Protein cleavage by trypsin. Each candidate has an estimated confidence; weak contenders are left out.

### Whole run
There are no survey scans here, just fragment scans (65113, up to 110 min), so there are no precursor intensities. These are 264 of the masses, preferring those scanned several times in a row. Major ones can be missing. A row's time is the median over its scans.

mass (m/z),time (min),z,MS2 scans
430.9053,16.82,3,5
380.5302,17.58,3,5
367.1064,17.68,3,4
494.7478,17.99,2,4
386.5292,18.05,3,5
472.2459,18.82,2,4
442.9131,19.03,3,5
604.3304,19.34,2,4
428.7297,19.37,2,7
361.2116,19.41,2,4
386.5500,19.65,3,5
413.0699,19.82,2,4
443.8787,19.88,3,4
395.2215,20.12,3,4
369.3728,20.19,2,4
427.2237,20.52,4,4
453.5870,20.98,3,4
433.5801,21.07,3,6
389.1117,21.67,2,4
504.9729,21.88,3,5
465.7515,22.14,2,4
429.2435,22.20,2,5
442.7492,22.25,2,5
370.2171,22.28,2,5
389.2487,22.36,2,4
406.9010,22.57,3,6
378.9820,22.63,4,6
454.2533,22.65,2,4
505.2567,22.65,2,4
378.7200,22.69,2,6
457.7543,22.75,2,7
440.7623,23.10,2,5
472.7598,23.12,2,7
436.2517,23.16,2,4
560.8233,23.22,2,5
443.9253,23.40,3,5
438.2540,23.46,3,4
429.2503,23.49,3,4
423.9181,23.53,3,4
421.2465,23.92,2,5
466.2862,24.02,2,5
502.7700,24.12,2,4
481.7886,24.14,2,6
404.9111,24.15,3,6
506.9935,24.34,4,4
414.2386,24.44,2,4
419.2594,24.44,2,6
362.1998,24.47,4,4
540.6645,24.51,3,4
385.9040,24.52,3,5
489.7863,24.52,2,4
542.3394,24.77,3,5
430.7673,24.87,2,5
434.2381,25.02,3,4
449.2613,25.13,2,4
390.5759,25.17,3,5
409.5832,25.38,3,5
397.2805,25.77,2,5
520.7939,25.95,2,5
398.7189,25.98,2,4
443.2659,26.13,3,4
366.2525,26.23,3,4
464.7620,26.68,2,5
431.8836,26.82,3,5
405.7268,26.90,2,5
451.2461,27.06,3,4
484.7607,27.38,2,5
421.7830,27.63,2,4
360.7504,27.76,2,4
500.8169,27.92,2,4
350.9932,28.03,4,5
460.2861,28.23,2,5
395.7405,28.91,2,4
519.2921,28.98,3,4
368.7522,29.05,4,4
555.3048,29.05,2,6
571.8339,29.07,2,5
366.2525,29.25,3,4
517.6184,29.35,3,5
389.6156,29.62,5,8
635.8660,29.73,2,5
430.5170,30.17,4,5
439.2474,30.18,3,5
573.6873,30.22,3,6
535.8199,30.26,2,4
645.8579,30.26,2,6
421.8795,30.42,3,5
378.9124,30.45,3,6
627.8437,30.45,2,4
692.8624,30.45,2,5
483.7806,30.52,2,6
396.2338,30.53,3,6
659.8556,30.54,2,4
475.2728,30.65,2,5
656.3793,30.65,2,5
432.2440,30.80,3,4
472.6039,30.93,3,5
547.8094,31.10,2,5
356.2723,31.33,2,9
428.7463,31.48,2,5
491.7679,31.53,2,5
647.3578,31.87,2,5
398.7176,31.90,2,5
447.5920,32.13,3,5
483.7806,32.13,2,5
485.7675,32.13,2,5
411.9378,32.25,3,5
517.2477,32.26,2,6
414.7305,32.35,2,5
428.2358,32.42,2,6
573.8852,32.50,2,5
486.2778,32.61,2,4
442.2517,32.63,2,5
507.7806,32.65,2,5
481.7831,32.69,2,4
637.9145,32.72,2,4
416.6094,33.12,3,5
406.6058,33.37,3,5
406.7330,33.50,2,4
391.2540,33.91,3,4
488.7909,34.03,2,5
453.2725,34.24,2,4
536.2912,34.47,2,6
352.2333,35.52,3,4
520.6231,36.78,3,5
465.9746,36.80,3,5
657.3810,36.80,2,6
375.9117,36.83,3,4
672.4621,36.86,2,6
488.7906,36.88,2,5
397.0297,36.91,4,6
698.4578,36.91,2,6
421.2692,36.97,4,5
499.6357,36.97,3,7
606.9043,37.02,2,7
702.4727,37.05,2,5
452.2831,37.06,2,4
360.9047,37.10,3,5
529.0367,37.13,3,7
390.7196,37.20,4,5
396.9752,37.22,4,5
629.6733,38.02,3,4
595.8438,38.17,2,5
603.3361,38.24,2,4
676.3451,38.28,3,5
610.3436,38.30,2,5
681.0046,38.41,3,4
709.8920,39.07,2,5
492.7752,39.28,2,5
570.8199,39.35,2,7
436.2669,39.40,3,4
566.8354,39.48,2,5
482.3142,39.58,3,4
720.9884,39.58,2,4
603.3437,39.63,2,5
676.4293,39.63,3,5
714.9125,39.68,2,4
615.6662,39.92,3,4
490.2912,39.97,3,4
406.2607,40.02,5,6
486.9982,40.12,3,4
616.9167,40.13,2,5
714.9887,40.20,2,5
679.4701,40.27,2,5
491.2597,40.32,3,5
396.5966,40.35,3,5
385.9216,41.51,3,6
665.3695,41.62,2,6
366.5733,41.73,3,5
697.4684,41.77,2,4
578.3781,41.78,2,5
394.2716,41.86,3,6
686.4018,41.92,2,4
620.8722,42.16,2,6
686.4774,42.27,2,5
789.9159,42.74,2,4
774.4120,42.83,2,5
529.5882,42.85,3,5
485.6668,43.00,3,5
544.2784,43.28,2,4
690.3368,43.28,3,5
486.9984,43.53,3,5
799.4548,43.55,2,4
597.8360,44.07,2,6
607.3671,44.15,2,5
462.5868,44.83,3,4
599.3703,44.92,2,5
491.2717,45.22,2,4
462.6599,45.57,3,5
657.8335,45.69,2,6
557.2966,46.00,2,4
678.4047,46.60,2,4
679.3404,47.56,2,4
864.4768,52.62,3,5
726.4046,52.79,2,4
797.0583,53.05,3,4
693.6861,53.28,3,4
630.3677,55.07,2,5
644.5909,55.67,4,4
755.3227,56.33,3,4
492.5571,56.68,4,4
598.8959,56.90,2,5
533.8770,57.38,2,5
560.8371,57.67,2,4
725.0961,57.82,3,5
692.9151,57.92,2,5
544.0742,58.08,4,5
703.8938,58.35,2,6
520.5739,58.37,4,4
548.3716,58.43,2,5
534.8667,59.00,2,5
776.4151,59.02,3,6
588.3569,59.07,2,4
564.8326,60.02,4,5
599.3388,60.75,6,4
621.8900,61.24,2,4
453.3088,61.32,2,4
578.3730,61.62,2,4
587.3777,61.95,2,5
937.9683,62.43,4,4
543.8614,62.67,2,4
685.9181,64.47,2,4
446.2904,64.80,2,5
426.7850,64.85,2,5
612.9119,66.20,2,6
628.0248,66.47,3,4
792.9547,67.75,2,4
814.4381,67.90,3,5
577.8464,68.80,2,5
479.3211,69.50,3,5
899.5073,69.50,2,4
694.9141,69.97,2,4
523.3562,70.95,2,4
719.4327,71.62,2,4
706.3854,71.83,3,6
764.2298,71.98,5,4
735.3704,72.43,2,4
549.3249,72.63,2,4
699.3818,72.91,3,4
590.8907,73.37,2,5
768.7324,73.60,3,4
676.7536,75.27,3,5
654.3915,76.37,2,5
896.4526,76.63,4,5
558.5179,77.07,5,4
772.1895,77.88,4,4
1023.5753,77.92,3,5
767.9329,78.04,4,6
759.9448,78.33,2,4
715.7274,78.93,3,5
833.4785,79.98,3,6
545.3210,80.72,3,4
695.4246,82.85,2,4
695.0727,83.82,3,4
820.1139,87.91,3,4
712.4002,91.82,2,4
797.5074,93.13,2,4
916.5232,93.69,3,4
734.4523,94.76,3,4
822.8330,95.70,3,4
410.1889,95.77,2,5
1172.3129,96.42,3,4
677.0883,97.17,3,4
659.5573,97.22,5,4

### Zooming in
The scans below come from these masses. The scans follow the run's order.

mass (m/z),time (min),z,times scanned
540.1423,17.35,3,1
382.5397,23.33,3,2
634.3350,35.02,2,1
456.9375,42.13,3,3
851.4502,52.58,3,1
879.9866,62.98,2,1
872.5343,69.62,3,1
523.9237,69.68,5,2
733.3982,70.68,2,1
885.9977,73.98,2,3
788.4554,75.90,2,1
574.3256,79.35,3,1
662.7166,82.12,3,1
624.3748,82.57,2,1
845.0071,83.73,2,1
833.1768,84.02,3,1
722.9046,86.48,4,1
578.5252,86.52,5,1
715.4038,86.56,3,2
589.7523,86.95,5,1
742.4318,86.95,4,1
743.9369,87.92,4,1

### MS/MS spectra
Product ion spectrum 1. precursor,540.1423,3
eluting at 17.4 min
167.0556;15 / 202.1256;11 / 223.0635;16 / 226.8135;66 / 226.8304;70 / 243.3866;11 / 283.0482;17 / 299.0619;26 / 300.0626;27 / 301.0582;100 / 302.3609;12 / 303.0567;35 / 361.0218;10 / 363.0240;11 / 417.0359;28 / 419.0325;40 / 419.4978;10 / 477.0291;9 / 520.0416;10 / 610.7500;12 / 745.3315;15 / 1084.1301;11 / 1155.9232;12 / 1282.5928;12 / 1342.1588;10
Proposed peptides: no peptide assigned

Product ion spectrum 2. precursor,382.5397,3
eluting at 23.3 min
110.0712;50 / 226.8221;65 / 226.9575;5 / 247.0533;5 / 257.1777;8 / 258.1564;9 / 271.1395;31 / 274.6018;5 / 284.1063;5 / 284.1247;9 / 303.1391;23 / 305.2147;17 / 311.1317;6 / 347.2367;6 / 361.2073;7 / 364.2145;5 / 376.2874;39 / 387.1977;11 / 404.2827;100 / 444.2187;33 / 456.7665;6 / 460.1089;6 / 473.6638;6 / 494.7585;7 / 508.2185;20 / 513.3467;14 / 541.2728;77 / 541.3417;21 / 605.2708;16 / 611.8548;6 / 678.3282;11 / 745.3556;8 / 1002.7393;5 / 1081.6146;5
Proposed peptides:
- [TMTpro]-VHPGEM[Oxidation]R (fairly confident, 90%)
Fragment assignments:
110.07 → imm(H)
258.16 → y_2-CH4SO
271.14 → y_5-CH4SO++
284.12 → PGE internal
303.14 → y_5++
305.21 → whole tag
361.21 → prec-CH4SO+++
376.29 → a_1
387.20 → y_3-CH4SO
404.28 → b_1
444.22 → y_4-CH4SO
508.22 → y_4
513.35 → a_2
541.27 → y_5-CH4SO
541.34 → b_2
605.27 → y_5
678.33 → y_6-CH4SO

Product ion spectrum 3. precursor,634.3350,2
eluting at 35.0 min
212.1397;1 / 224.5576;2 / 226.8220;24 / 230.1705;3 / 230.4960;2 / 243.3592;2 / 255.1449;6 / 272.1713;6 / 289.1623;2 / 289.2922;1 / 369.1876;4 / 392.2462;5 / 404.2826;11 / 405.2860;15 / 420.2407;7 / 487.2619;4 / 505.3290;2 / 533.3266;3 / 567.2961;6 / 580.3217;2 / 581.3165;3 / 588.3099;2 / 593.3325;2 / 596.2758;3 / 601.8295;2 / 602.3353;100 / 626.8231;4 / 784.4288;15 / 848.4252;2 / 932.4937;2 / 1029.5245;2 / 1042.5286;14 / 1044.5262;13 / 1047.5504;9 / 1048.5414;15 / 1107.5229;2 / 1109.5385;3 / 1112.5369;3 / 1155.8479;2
Proposed peptides:
- [TMTpro]-DLM[Oxidation]TTNPR (fairly confident, 90%)
Fragment assignments:
255.14 → y_2-NH3
272.17 → y_2
369.19 → y_3-NH3
392.25 → a_1
420.24 → b_1
487.26 → y_4
505.33 → a_2
533.33 → b_2
588.31 → y_5
602.34 → prec-CH4SO++
784.43 → y_7-CH4SO
848.43 → y_7
932.49 → b_6-CH4SO

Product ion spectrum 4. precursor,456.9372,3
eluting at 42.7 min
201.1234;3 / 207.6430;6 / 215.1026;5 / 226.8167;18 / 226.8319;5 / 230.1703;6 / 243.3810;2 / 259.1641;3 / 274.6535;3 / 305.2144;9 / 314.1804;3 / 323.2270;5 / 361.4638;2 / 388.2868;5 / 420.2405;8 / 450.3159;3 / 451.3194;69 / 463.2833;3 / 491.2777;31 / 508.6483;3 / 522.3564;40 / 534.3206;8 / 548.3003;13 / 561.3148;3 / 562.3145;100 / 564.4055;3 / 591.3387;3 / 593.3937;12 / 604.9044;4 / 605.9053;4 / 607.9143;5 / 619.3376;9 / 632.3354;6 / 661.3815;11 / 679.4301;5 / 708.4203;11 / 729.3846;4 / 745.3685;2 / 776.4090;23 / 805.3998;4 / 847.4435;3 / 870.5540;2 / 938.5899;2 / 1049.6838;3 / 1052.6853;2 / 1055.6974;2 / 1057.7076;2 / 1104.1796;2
Proposed peptides:
- [TMTpro]-DAAVDAAK[TMTpro] (confident, 99%)
Fragment assignments:
215.10 → VD internal
305.21 → whole tag
420.24 → b_1
451.32 → y_1
463.28 → a_2
491.28 → b_2
522.36 → y_2
534.32 → a_3
562.31 → b_3
593.39 → y_3
661.38 → b_4
708.42 → y_4
776.41 → b_5
847.44 → b_6

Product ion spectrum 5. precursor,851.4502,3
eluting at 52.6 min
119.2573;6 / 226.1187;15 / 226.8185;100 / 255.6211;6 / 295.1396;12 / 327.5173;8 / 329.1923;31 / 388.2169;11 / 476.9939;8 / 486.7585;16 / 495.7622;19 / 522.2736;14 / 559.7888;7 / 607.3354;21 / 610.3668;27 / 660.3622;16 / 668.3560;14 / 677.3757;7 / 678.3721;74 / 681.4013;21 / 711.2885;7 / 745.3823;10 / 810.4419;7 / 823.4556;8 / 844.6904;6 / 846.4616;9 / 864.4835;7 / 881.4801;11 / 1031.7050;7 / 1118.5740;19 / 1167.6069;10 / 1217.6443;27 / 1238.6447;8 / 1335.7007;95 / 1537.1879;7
Proposed peptides:
- [TMTpro]-GSASAPAGSAGVPAGTQAEAPALPGR (fairly confident, 90%)
Fragment assignments:
226.12 → PAG internal
329.19 → y_3
607.34 → b_4
610.37 → y_6
660.36 → b_5-H2O
668.36 → y_14++
678.37 → b_5
681.40 → y_7
810.44 → y_8
846.46 → b_7
881.48 → y_9
1118.57 → b_11
1167.61 → y_12
1217.64 → b_12
1238.64 → y_13
1335.70 → y_14

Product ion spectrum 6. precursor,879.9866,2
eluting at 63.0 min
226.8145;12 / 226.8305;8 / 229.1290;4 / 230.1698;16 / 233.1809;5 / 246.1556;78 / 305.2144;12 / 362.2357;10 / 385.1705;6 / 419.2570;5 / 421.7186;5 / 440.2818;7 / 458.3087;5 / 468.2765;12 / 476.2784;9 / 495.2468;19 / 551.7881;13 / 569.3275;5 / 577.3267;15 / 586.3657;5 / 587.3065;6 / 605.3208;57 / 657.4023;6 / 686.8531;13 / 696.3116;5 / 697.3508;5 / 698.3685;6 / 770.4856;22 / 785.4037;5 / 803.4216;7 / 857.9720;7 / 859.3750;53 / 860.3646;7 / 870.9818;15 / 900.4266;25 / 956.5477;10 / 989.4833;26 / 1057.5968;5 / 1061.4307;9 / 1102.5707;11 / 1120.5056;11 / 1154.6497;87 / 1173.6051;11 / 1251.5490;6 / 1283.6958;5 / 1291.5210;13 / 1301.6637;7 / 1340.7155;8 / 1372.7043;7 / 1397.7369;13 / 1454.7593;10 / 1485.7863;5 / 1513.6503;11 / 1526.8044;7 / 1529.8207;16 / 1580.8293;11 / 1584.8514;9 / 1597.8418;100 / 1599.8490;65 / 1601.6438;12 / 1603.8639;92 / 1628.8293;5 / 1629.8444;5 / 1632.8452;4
Proposed peptides:
- [TMTpro]-GGGEPTGELAQALVR (tentative, 50%)
- [TMTpro]-GGGEPTGELAQAIVR (tentative, 50%)
Leucine and isoleucine cannot be told apart here.
Fragment assignments (first sequence):
305.21 → whole tag
362.24 → b_1
385.17 → GEPT internal
419.26 → b_2
458.31 → y_4
476.28 → b_3
577.33 → a_4
586.37 → y_5
587.31 → b_4-H2O
605.32 → b_4
657.40 → y_6
770.49 → y_7
785.40 → b_6-H2O
803.42 → b_6
870.98 → prec-H2O++
956.55 → y_9
989.48 → b_8
1057.60 → y_10
1102.57 → b_9
1154.65 → y_11
1173.61 → b_10
1283.70 → y_12
1301.66 → b_11
1340.72 → y_13
1372.70 → b_12
1397.74 → y_14
1485.79 → b_13
1584.85 → b_14
Apparently also in the isolation window: [TMTpro]-YTESDYGMFDAR/2 at m/z 879.90, with y_2 246.16, b_2 569.33, y_6 696.31, b_3 698.37, y_7 859.38, b_5 900.43, y_9 1061.43, b_7 1120.51, b_8 1251.55, y_11 1291.52, b_10 1513.65

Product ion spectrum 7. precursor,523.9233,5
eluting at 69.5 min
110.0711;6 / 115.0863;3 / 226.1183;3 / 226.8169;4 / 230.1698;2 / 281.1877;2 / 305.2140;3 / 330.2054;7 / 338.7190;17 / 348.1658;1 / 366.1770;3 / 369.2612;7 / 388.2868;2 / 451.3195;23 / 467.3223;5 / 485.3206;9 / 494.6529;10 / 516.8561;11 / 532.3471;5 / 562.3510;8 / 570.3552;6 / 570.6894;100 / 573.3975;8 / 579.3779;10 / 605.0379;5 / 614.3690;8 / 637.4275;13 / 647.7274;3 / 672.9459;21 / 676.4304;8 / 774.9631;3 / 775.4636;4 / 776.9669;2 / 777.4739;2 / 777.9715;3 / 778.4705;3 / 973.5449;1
Proposed peptides:
- [TMTpro]-K[TMTpro]PVVLQAHLDMVPQK[TMTpro] (confident, 99%)
Fragment assignments:
110.07 → imm(H)
226.12 → PQ internal
305.21 → whole tag
330.21 → y_3-NH3++
338.72 → y_3++
366.18 → HLD internal
369.26 → b_1++
451.32 → y_1
467.32 → b_3++
494.65 → b_8+++
516.86 → b_4++
532.35 → b_9+++
562.35 → y_2-NH3
570.69 → b_10+++
573.40 → b_5++
579.38 → y_2
614.37 → b_11+++
637.43 → b_6++
672.95 → b_7++
676.43 → y_3

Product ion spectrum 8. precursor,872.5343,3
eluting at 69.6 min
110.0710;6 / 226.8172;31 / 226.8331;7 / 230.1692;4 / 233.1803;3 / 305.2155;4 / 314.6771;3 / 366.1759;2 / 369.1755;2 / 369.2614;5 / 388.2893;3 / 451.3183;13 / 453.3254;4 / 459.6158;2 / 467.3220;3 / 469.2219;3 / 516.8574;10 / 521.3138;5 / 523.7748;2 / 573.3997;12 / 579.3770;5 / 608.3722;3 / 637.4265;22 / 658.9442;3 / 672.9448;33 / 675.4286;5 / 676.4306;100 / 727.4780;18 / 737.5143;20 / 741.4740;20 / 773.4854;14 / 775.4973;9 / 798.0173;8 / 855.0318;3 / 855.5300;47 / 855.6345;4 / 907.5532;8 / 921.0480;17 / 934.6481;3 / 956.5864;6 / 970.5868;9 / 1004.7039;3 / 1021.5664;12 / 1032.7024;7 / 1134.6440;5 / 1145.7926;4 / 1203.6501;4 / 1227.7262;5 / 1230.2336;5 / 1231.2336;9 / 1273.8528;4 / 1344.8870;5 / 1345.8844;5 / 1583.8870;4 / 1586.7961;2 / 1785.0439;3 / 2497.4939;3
The same neutral mass as scan 7, at another charge and at about the same time. The peaks in common include that scan's b_3++, b_4++, b_5++, b_6++, b_7++, y_1, y_2 and y_3.
Proposed peptides:
- [TMTpro]-K[TMTpro]PVVLQAHLDMVPQK[TMTpro] (confident, 99%)
Fragment assignments:
110.07 → imm(H)
305.22 → whole tag
366.18 → HLD internal
369.26 → b_1++
451.32 → y_1
467.32 → b_3++
516.86 → b_4++
573.40 → b_5++
579.38 → y_2
608.37 → PVVLQA internal
637.43 → b_6++
672.94 → b_7++
676.43 → y_3
737.51 → b_1
741.47 → b_8++
775.50 → y_4
798.02 → b_9++
855.53 → b_10++
921.05 → b_11++
970.59 → b_12++
1004.70 → a_4
1021.57 → y_6
1032.70 → b_4
1134.64 → y_7
1145.79 → b_5
1273.85 → b_6
1344.89 → b_7
1345.88 → b_7 isotope
1583.89 → y_11

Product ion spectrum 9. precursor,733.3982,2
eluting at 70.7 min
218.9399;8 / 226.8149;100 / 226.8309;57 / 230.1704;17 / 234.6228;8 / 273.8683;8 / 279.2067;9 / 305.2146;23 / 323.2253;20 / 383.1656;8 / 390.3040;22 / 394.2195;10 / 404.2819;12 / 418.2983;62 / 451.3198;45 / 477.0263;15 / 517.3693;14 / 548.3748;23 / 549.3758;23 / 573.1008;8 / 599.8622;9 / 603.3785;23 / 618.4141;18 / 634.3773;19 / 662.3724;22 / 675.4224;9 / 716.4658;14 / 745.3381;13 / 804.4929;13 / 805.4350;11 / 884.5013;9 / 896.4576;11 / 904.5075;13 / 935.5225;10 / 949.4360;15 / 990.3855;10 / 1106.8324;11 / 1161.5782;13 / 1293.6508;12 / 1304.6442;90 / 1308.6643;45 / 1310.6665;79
Proposed peptides:
- [TMTpro]-LVTWMNNQR (leaning, 70%)
- another sequence or form (doubtful, 30%)
Fragment assignments:
305.21 → whole tag
390.30 → a_1
418.30 → b_1
517.37 → b_2
618.41 → b_3
804.49 → b_4
935.52 → b_5
949.44 → y_7

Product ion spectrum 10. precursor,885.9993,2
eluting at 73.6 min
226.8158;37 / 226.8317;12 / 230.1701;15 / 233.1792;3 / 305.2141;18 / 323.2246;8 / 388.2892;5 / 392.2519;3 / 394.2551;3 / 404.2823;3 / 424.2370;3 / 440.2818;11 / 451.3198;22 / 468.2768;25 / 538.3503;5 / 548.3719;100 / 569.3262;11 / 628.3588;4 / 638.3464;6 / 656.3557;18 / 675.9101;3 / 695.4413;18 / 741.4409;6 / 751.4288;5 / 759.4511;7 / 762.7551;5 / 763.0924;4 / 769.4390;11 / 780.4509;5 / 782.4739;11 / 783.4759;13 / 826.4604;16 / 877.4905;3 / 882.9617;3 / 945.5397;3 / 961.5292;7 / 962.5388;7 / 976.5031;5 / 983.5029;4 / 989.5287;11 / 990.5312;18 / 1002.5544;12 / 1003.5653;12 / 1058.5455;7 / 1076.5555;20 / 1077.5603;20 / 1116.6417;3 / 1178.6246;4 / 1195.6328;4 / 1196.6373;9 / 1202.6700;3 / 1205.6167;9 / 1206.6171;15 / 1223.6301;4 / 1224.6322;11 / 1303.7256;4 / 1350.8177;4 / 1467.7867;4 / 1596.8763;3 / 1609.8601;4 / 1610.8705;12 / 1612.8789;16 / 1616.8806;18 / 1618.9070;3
Proposed peptides:
- [TMTpro]-YTSLGYSFPK[TMTpro] (confident, 99%)
Fragment assignments:
305.21 → whole tag
440.28 → a_1
451.32 → y_1
468.28 → b_1
548.37 → y_2
569.33 → b_2
628.36 → a_3
638.35 → b_3-H2O
656.36 → b_3
695.44 → y_3
741.44 → a_4
751.43 → b_4-H2O
769.44 → b_4
782.47 → y_4
826.46 → b_5
877.49 → prec-NH3++
945.54 → y_5
961.53 → a_6
962.54 → a_6 isotope
989.53 → b_6
1002.55 → y_6
1003.57 → y_6 isotope
1058.55 → b_7-H2O
1076.56 → b_7
1077.56 → b_7 isotope
1195.63 → a_8
1202.67 → y_8
1205.62 → b_8-H2O
1223.63 → b_8
1303.73 → y_9

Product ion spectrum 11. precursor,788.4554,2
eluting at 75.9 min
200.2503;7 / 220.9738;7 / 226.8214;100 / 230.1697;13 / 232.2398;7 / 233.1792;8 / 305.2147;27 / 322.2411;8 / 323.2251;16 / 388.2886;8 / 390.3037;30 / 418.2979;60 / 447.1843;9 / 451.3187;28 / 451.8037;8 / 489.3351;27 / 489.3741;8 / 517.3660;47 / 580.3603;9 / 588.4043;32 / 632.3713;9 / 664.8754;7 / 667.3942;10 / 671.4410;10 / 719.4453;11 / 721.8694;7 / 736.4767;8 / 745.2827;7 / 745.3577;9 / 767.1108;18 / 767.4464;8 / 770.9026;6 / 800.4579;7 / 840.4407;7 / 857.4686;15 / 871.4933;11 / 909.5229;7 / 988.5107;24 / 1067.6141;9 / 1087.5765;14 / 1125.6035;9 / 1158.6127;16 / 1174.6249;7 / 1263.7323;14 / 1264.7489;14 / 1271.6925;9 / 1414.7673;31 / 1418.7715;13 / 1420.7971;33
Proposed peptides:
- [TMTpro]-IAVMW[Trp->Kynurenin]SEK[TMTpro] (fairly confident, 90%)
Fragment assignments:
305.21 → whole tag
390.30 → a_1
418.30 → b_1
451.32 → y_1
489.34 → b_2
580.36 → y_2
588.40 → b_3
667.39 → y_3
719.45 → b_4
840.44 → y_4-NH3
857.47 → y_4
909.52 → b_5
988.51 → y_5
1087.58 → y_6
1158.61 → y_7

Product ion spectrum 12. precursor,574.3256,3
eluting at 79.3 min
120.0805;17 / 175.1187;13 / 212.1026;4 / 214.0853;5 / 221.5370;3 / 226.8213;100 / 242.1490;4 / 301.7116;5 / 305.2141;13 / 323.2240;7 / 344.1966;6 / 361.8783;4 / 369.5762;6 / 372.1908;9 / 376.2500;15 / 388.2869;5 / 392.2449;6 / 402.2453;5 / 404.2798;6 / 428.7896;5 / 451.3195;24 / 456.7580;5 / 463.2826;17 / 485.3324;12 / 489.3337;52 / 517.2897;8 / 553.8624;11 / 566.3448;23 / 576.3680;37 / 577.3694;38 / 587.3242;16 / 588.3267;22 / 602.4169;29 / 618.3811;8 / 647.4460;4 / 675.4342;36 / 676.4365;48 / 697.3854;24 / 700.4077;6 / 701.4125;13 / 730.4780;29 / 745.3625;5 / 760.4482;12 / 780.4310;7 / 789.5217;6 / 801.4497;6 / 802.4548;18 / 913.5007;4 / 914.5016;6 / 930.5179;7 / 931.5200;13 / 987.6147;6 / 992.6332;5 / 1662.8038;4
Proposed peptides:
- [TMTpro]-ALIQFM[Oxidation]MDK[TMTpro] (confident, 98%)
Fragment assignments:
120.08 → imm(F)
305.21 → whole tag
376.25 → b_1
451.32 → y_1
489.33 → b_2
566.34 → y_2
602.42 → b_3
697.39 → y_3
730.48 → b_4

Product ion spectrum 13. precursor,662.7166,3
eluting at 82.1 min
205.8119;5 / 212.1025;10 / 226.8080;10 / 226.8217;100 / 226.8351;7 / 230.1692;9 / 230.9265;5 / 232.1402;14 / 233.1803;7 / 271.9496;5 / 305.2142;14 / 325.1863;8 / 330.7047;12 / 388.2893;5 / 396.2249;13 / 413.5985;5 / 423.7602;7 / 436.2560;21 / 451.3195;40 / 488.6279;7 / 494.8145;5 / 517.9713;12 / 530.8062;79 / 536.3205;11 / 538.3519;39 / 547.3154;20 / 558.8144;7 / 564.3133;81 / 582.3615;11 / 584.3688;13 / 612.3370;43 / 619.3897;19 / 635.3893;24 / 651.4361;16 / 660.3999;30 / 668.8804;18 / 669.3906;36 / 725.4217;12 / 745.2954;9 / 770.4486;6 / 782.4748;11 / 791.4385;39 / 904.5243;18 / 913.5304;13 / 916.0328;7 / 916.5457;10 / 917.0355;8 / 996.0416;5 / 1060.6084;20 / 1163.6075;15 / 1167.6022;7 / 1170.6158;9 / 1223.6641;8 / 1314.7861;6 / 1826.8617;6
Proposed peptides:
- [TMTpro]-NQIMLQTALSMK[TMTpro] (confident, 99%)
Fragment assignments:
305.21 → whole tag
451.32 → y_1
547.32 → b_2
582.36 → y_2
660.40 → b_3
669.39 → y_3
782.47 → y_4
791.44 → b_4
904.52 → b_5

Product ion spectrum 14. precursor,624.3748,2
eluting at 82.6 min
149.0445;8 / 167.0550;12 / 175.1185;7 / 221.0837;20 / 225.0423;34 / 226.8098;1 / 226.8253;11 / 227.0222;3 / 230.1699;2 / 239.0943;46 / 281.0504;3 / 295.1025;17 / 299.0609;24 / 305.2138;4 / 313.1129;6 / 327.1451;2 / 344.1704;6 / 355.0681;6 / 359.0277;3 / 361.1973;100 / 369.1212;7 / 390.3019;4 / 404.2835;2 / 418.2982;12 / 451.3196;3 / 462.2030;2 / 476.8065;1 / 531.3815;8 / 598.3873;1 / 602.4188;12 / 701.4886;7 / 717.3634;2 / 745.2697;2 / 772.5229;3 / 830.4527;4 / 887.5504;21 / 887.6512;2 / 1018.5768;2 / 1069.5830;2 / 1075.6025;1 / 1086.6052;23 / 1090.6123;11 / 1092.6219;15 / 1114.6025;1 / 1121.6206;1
Proposed peptides:
- [TMTpro]-LLAVADWR (confident, 99%)
Fragment assignments:
175.12 → y_1
305.21 → whole tag
344.17 → y_2-NH3
361.20 → y_2
390.30 → a_1
418.30 → b_1
531.38 → b_2
602.42 → b_3
701.49 → b_4
717.36 → y_6
772.52 → b_5
830.45 → y_7
887.55 → b_6

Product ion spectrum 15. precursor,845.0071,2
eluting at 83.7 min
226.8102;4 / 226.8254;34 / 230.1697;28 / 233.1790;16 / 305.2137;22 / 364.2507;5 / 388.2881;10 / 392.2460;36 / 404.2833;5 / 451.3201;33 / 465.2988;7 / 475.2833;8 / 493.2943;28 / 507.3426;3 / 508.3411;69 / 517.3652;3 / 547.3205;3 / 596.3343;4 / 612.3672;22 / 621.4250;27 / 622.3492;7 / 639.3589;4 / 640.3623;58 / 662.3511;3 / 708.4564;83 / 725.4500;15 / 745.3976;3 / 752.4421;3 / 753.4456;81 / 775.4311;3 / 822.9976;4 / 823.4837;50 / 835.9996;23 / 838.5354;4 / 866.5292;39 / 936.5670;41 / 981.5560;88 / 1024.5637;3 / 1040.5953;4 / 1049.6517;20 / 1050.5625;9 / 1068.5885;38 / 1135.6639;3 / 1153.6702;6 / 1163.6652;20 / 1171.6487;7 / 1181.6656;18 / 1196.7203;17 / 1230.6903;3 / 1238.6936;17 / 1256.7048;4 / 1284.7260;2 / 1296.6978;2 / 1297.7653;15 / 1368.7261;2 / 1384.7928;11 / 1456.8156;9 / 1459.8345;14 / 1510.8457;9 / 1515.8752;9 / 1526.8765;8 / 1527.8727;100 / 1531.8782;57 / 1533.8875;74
Proposed peptides:
- [TMTpro]-STFLLDSLGK[TMTpro] (confident, 99%)
Fragment assignments:
305.21 → whole tag
364.25 → a_1
392.25 → b_1
451.32 → y_1
465.30 → a_2
475.28 → b_2-H2O
493.29 → b_2
508.34 → y_2
612.37 → a_3
621.43 → y_3
622.35 → b_3-H2O
640.36 → b_3
708.46 → y_4
725.45 → a_4
753.45 → b_4
823.48 → y_5
836.00 → prec-H2O++
838.54 → a_5
866.53 → b_5
936.57 → y_6
981.56 → b_6
1040.60 → a_7
1049.65 → y_7
1068.59 → b_7
1153.67 → a_8
1163.67 → b_8-H2O
1181.67 → b_8
1196.72 → y_8
1238.69 → b_9
1297.77 → y_9

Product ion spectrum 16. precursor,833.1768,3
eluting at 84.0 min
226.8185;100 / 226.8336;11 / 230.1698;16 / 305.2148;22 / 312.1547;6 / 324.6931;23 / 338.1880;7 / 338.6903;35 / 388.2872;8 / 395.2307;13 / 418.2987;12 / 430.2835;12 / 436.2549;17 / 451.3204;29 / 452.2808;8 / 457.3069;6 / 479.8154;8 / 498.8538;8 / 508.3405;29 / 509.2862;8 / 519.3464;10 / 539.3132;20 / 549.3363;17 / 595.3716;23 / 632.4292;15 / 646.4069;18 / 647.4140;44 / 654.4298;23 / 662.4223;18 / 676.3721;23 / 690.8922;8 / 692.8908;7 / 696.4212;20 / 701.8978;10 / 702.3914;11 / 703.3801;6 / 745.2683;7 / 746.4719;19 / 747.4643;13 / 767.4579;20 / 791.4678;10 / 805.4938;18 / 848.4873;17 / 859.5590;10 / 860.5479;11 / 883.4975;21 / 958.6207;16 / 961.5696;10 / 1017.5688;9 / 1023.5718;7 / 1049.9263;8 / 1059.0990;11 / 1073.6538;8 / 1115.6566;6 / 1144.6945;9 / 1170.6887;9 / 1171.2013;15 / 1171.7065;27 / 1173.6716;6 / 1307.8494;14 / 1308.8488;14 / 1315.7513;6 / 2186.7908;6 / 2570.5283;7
Proposed peptides:
- [TMTpro]-MLIEGLTQPVDLK[TMTpro]K[TMTpro] (confident, 99%)
Fragment assignments:
305.21 → whole tag
436.25 → b_1
451.32 → y_1
498.85 → y_3++
549.34 → b_2
654.43 → y_6++
662.42 → b_3
791.47 → b_4
848.49 → b_5
961.57 → b_6
1307.85 → y_6
1308.85 → y_6 isotope

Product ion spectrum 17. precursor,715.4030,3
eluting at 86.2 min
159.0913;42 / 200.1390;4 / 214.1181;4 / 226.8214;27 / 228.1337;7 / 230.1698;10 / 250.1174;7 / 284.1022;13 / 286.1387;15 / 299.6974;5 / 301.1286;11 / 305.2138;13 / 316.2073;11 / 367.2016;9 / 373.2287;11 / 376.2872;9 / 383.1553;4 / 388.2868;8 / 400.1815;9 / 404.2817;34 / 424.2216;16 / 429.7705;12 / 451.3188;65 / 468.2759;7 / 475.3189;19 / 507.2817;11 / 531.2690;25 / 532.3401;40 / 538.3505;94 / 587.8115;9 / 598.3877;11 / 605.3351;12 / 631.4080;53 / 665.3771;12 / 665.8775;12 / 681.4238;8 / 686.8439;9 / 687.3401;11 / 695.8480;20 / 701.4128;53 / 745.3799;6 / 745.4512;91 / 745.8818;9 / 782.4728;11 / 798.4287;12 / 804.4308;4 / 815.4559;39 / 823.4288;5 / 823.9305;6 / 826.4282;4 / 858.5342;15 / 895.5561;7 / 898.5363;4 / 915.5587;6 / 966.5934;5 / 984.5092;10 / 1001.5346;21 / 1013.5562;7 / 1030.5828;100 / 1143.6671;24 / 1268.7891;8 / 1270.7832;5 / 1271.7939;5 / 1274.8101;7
Proposed peptides:
- [TMTpro]-VAGVNLGDIWNYSK[TMTpro] (confident, 99%)
Fragment assignments:
159.09 → imm(W)
200.14 → NL-CO internal
214.12 → VN internal
228.13 → NL internal
286.14 → LGD internal
301.13 → WN internal
305.21 → whole tag
376.29 → a_1
400.18 → NLGD internal
404.28 → b_1
451.32 → y_1
475.32 → b_2
532.34 → b_3
538.35 → y_2
631.41 → b_4
701.41 → y_3
745.45 → b_5
798.43 → y_4-NH3
815.46 → y_4
858.53 → b_6
898.54 → b_7-NH3
915.56 → b_7
984.51 → y_5-NH3
1001.53 → y_5
1013.56 → b_8-NH3
1030.58 → b_8
1143.67 → b_9

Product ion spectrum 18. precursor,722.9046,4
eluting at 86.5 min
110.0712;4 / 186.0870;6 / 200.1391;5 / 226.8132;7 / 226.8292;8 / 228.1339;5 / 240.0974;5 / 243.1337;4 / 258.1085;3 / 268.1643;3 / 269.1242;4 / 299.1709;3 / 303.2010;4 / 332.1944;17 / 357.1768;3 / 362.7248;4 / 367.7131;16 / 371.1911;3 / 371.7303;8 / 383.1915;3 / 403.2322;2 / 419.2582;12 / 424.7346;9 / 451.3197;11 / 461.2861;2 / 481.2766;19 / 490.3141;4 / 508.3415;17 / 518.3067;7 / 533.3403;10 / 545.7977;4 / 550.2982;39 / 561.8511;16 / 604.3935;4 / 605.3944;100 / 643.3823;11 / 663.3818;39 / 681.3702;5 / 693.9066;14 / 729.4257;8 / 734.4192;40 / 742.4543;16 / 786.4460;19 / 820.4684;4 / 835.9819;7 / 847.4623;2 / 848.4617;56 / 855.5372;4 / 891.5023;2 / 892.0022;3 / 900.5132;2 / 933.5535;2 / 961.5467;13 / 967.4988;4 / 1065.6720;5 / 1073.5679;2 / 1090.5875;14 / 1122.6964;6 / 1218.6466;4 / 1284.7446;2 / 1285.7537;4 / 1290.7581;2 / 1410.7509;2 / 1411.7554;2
Proposed peptides:
- [TMTpro]-NMLANLEQVNATYGPLLHPGK[TMTpro] (confident, 99%)
Fragment assignments:
110.07 → imm(H)
186.09 → AN internal
200.14 → NL-CO internal
228.13 → NL internal
240.10 → EQ-H2O internal
243.13 → LE internal
258.11 → EQ internal
268.16 → GPL internal
299.17 → LAN internal
303.20 → y_3++
357.18 → NLE internal
371.19 → LEQ internal
371.73 → y_4++
419.26 → b_1
451.32 → y_1
461.29 → PLLH internal
508.34 → y_2
533.34 → y_7++
550.30 → b_2
561.85 → y_8++
605.39 → y_3
643.38 → y_9++
663.38 → b_3
693.91 → y_10++
729.43 → y_11++
734.42 → b_4
742.45 → y_4
786.45 → y_12++
820.47 → a_5
835.98 → y_13++
848.46 → b_5
855.54 → y_5
891.50 → y_14-NH3++
892.00 → y_14-NH3++ isotope
933.55 → a_6
961.55 → b_6
1065.67 → y_7
1073.57 → b_7-NH3
1090.59 → b_7
1122.70 → y_8
1218.65 → b_8
1285.75 → y_9

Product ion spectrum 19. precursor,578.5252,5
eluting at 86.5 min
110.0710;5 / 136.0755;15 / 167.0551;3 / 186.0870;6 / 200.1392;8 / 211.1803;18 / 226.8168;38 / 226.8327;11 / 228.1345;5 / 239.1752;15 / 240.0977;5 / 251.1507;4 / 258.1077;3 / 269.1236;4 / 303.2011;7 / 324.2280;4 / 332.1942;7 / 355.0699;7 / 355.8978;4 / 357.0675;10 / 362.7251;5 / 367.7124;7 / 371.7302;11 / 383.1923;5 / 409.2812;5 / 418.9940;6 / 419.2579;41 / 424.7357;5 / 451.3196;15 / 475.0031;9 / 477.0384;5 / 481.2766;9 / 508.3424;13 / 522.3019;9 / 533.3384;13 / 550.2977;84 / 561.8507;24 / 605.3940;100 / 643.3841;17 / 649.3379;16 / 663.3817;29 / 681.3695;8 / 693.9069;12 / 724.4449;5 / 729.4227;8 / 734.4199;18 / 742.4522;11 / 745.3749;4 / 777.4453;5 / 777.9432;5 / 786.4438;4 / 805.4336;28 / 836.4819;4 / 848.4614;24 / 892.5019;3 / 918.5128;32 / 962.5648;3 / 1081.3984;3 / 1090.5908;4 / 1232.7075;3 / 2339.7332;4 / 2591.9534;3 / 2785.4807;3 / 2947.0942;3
The same neutral mass as scan 18, in a different charge state and at about the same time. Recurring here: scan 18's y_4, y_4++, y_7++, y_8++, y_9++, y_10++, y_11++ and y_12++.
Proposed peptides:
- [TMTpro]-NMLANLEQVNATYGPLLHPGK[TMTpro] (confident, 99%)
Fragment assignments:
110.07 → imm(H)
136.08 → imm(Y)
186.09 → AN internal
200.14 → NL-CO internal
228.13 → NL internal
240.10 → EQ-H2O internal
251.15 → LH internal
258.11 → EQ internal
303.20 → y_3++
324.23 → PLL internal
355.90 → y_7+++
371.73 → y_4++
419.26 → b_1
451.32 → y_1
508.34 → y_2
522.30 → a_2
533.34 → y_7++
550.30 → b_2
561.85 → y_8++
605.39 → y_3
643.38 → y_9++
663.38 → b_3
693.91 → y_10++
724.44 → y_4-H2O
729.42 → y_11++
734.42 → b_4
742.45 → y_4
777.45 → y_12-H2O++
777.94 → y_12-H2O++ isotope
786.44 → y_12++
848.46 → b_5
1090.59 → b_7

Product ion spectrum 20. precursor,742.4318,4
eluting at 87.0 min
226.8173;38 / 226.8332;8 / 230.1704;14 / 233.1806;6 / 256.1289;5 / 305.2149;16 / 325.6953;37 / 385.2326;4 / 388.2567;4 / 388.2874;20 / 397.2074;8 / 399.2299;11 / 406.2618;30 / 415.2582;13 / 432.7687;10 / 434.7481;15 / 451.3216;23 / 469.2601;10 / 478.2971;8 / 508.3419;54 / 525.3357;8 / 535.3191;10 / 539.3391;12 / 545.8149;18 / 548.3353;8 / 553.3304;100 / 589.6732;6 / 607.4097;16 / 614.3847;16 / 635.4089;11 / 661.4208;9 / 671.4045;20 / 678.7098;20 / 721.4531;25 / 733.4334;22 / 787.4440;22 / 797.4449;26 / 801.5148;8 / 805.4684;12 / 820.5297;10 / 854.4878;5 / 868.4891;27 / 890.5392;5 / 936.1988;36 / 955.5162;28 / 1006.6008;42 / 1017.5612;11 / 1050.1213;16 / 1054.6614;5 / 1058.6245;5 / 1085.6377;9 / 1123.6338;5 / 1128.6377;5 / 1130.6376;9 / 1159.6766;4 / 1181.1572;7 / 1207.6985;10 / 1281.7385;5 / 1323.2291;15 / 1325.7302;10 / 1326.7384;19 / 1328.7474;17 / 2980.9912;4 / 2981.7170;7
Proposed peptides:
- [TMTpro]-TFPFASPALDK[TMTpro]VEIVNVGK[TMTpro] with a sodium ion in place of a proton (+21.982 Da) (unlocalised) (leaning, 80%)
- [TMTpro]-TFPFASPALDK[TMTpro]VELVNVGK[TMTpro] with a sodium ion in place of a proton (+21.982 Da); the site is not settled (doubtful, 10%)
Leucine and isoleucine cannot be told apart here.
Fragment assignments (first sequence):
256.13 → ASP internal
305.21 → whole tag
406.26 → b_1
451.32 → y_1
508.34 → y_2
525.34 → a_2
535.32 → b_2-H2O
553.33 → b_2
607.41 → y_3
661.42 → K[TMTpro]VE internal
671.40 → y_13+++
721.45 → y_4
797.44 → b_4
805.47 → y_17+++
854.49 → y_18+++
868.49 → b_5
955.52 → b_6
1006.60 → y_13++
1017.56 → b_13++
1050.12 → y_14++
1085.64 → y_15++
1123.63 → b_15++
1207.70 → y_17++

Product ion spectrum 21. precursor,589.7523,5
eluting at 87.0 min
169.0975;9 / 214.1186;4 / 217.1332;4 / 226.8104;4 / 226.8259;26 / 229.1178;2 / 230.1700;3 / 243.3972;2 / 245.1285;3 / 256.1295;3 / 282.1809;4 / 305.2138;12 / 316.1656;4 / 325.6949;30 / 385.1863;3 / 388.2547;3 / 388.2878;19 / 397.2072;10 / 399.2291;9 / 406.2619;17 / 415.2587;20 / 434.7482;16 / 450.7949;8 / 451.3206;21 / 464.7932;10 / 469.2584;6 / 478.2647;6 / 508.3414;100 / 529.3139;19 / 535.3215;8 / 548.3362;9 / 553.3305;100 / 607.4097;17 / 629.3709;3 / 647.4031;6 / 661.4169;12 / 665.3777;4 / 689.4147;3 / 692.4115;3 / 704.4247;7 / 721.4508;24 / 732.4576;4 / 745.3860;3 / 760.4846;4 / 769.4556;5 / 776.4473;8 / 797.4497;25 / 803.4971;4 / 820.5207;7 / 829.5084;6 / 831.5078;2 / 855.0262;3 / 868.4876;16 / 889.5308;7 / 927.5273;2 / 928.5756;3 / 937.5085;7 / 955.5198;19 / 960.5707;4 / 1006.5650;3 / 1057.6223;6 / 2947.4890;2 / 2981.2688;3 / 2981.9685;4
Proposed peptides:
- [TMTpro]-TFPFASPALDK[TMTpro]VEIVNVGK[TMTpro] (leaning, 65%)
- [TMTpro]-TFPFASPALDK[TMTpro]VELVNVGK[TMTpro] (doubtful, 35%)
Leucine and isoleucine cannot be told apart here.
Fragment assignments (first sequence):
169.10 → PA internal
214.12 → VN internal
217.13 → FP-CO internal
229.12 → LD internal
245.13 → FP internal
256.13 → ASP internal
282.18 → PAL internal
305.21 → whole tag
316.17 → PFA internal
397.21 → PALD internal
406.26 → b_1
451.32 → y_1
508.34 → y_2
535.32 → b_2-H2O
548.34 → DK[TMTpro] internal
553.33 → b_2
607.41 → y_3
647.40 → DK[TMTpro]V internal
661.42 → LDK[TMTpro] internal
704.42 → y_4-NH3
721.45 → y_4
732.46 → ALDK[TMTpro] internal
760.48 → LDK[TMTpro]V internal
769.46 → a_4
776.45 → DK[TMTpro]VE internal
797.45 → b_4
803.50 → y_5-NH3
820.52 → y_5
829.51 → PALDK[TMTpro] internal
855.03 → y_10++
868.49 → b_5
927.53 → a_6
928.58 → PALDK[TMTpro]V internal
937.51 → b_6-H2O
955.52 → b_6
1006.57 → b_13++

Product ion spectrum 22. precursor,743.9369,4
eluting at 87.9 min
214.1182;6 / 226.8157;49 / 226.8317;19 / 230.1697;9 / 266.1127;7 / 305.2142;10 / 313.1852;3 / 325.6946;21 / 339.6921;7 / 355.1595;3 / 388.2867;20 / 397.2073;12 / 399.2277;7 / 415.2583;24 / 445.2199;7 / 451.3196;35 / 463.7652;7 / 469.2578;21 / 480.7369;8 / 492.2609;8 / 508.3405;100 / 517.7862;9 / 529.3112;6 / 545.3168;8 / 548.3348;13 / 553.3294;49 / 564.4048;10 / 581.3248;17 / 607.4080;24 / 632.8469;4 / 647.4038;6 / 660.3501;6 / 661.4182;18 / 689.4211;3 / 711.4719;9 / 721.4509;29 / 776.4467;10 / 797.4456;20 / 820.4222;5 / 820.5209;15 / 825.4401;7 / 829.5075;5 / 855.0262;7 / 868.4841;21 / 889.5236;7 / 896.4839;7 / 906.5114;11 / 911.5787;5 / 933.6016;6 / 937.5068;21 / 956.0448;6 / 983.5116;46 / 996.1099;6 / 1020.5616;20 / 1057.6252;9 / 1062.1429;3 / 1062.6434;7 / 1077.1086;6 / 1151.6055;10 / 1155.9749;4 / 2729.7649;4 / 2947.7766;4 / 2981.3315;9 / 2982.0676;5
Proposed peptides:
- [TMTpro]-TFPFAS[Formyl]PALDK[TMTpro]VEIVNVGK[TMTpro] (leaning, 75%)
- [TMTpro]-TFPFAS[Formyl]PALDK[TMTpro]VELVNVGK[TMTpro] (doubtful, 10%)
Leucine and isoleucine cannot be told apart here.
Fragment assignments (first sequence):
214.12 → VN internal
305.21 → whole tag
313.19 → VNV internal
355.16 → AS[Formyl]PA internal
397.21 → S[Formyl]PAL internal
451.32 → y_1
508.34 → y_2
548.33 → DK[TMTpro] internal
553.33 → b_2
607.41 → y_3
647.40 → DK[TMTpro]V internal
661.42 → LDK[TMTpro] internal
721.45 → y_4
776.45 → DK[TMTpro]VE internal
797.45 → b_4
820.52 → y_5
829.51 → PALDK[TMTpro] internal
855.03 → y_10++
868.48 → b_5
906.51 → b_11++
933.60 → y_6
956.04 → b_12++
983.51 → b_6
1020.56 → b_13++
1062.64 → y_7
1077.11 → b_14++
1151.61 → b_8

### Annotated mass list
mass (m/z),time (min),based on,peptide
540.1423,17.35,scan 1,unassigned
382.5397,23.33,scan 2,[TMTpro]-VHPGEM[Oxidation]R
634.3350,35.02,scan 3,[TMTpro]-DLM[Oxidation]TTNPR
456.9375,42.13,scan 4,[TMTpro]-DAAVDAAK[TMTpro]
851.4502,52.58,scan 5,[TMTpro]-GSASAPAGSAGVPAGTQAEAPALPGR
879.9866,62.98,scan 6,[TMTpro]-GGGEPTGELAQALVR (I or L uncertain)
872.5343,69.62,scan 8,[TMTpro]-K[TMTpro]PVVLQAHLDMVPQK[TMTpro]
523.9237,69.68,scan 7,[TMTpro]-K[TMTpro]PVVLQAHLDMVPQK[TMTpro]
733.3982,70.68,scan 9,[TMTpro]-LVTWMNNQR (uncertain)
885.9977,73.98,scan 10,[TMTpro]-YTSLGYSFPK[TMTpro]
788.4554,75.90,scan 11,[TMTpro]-IAVMW[Trp->Kynurenin]SEK[TMTpro]
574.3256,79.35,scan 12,[TMTpro]-ALIQFM[Oxidation]MDK[TMTpro]
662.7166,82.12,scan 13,[TMTpro]-NQIMLQTALSMK[TMTpro]
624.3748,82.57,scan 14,[TMTpro]-LLAVADWR
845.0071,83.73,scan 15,[TMTpro]-STFLLDSLGK[TMTpro]
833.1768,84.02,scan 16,[TMTpro]-MLIEGLTQPVDLK[TMTpro]K[TMTpro]
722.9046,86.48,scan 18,[TMTpro]-NMLANLEQVNATYGPLLHPGK[TMTpro]
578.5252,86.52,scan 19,[TMTpro]-NMLANLEQVNATYGPLLHPGK[TMTpro]
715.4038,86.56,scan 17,[TMTpro]-VAGVNLGDIWNYSK[TMTpro]
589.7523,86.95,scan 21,[TMTpro]-TFPFASPALDK[TMTpro]VEIVNVGK[TMTpro] (I or L uncertain)
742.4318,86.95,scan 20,"[TMTpro]-TFPFASPALDK[TMTpro]VEIVNVGK[TMTpro], carrying a sodium ion in place of a proton (+21.982 Da) at an undetermined site (I or L uncertain)"
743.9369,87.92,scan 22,[TMTpro]-TFPFAS[Formyl]PALDK[TMTpro]VEIVNVGK[TMTpro] (I or L uncertain)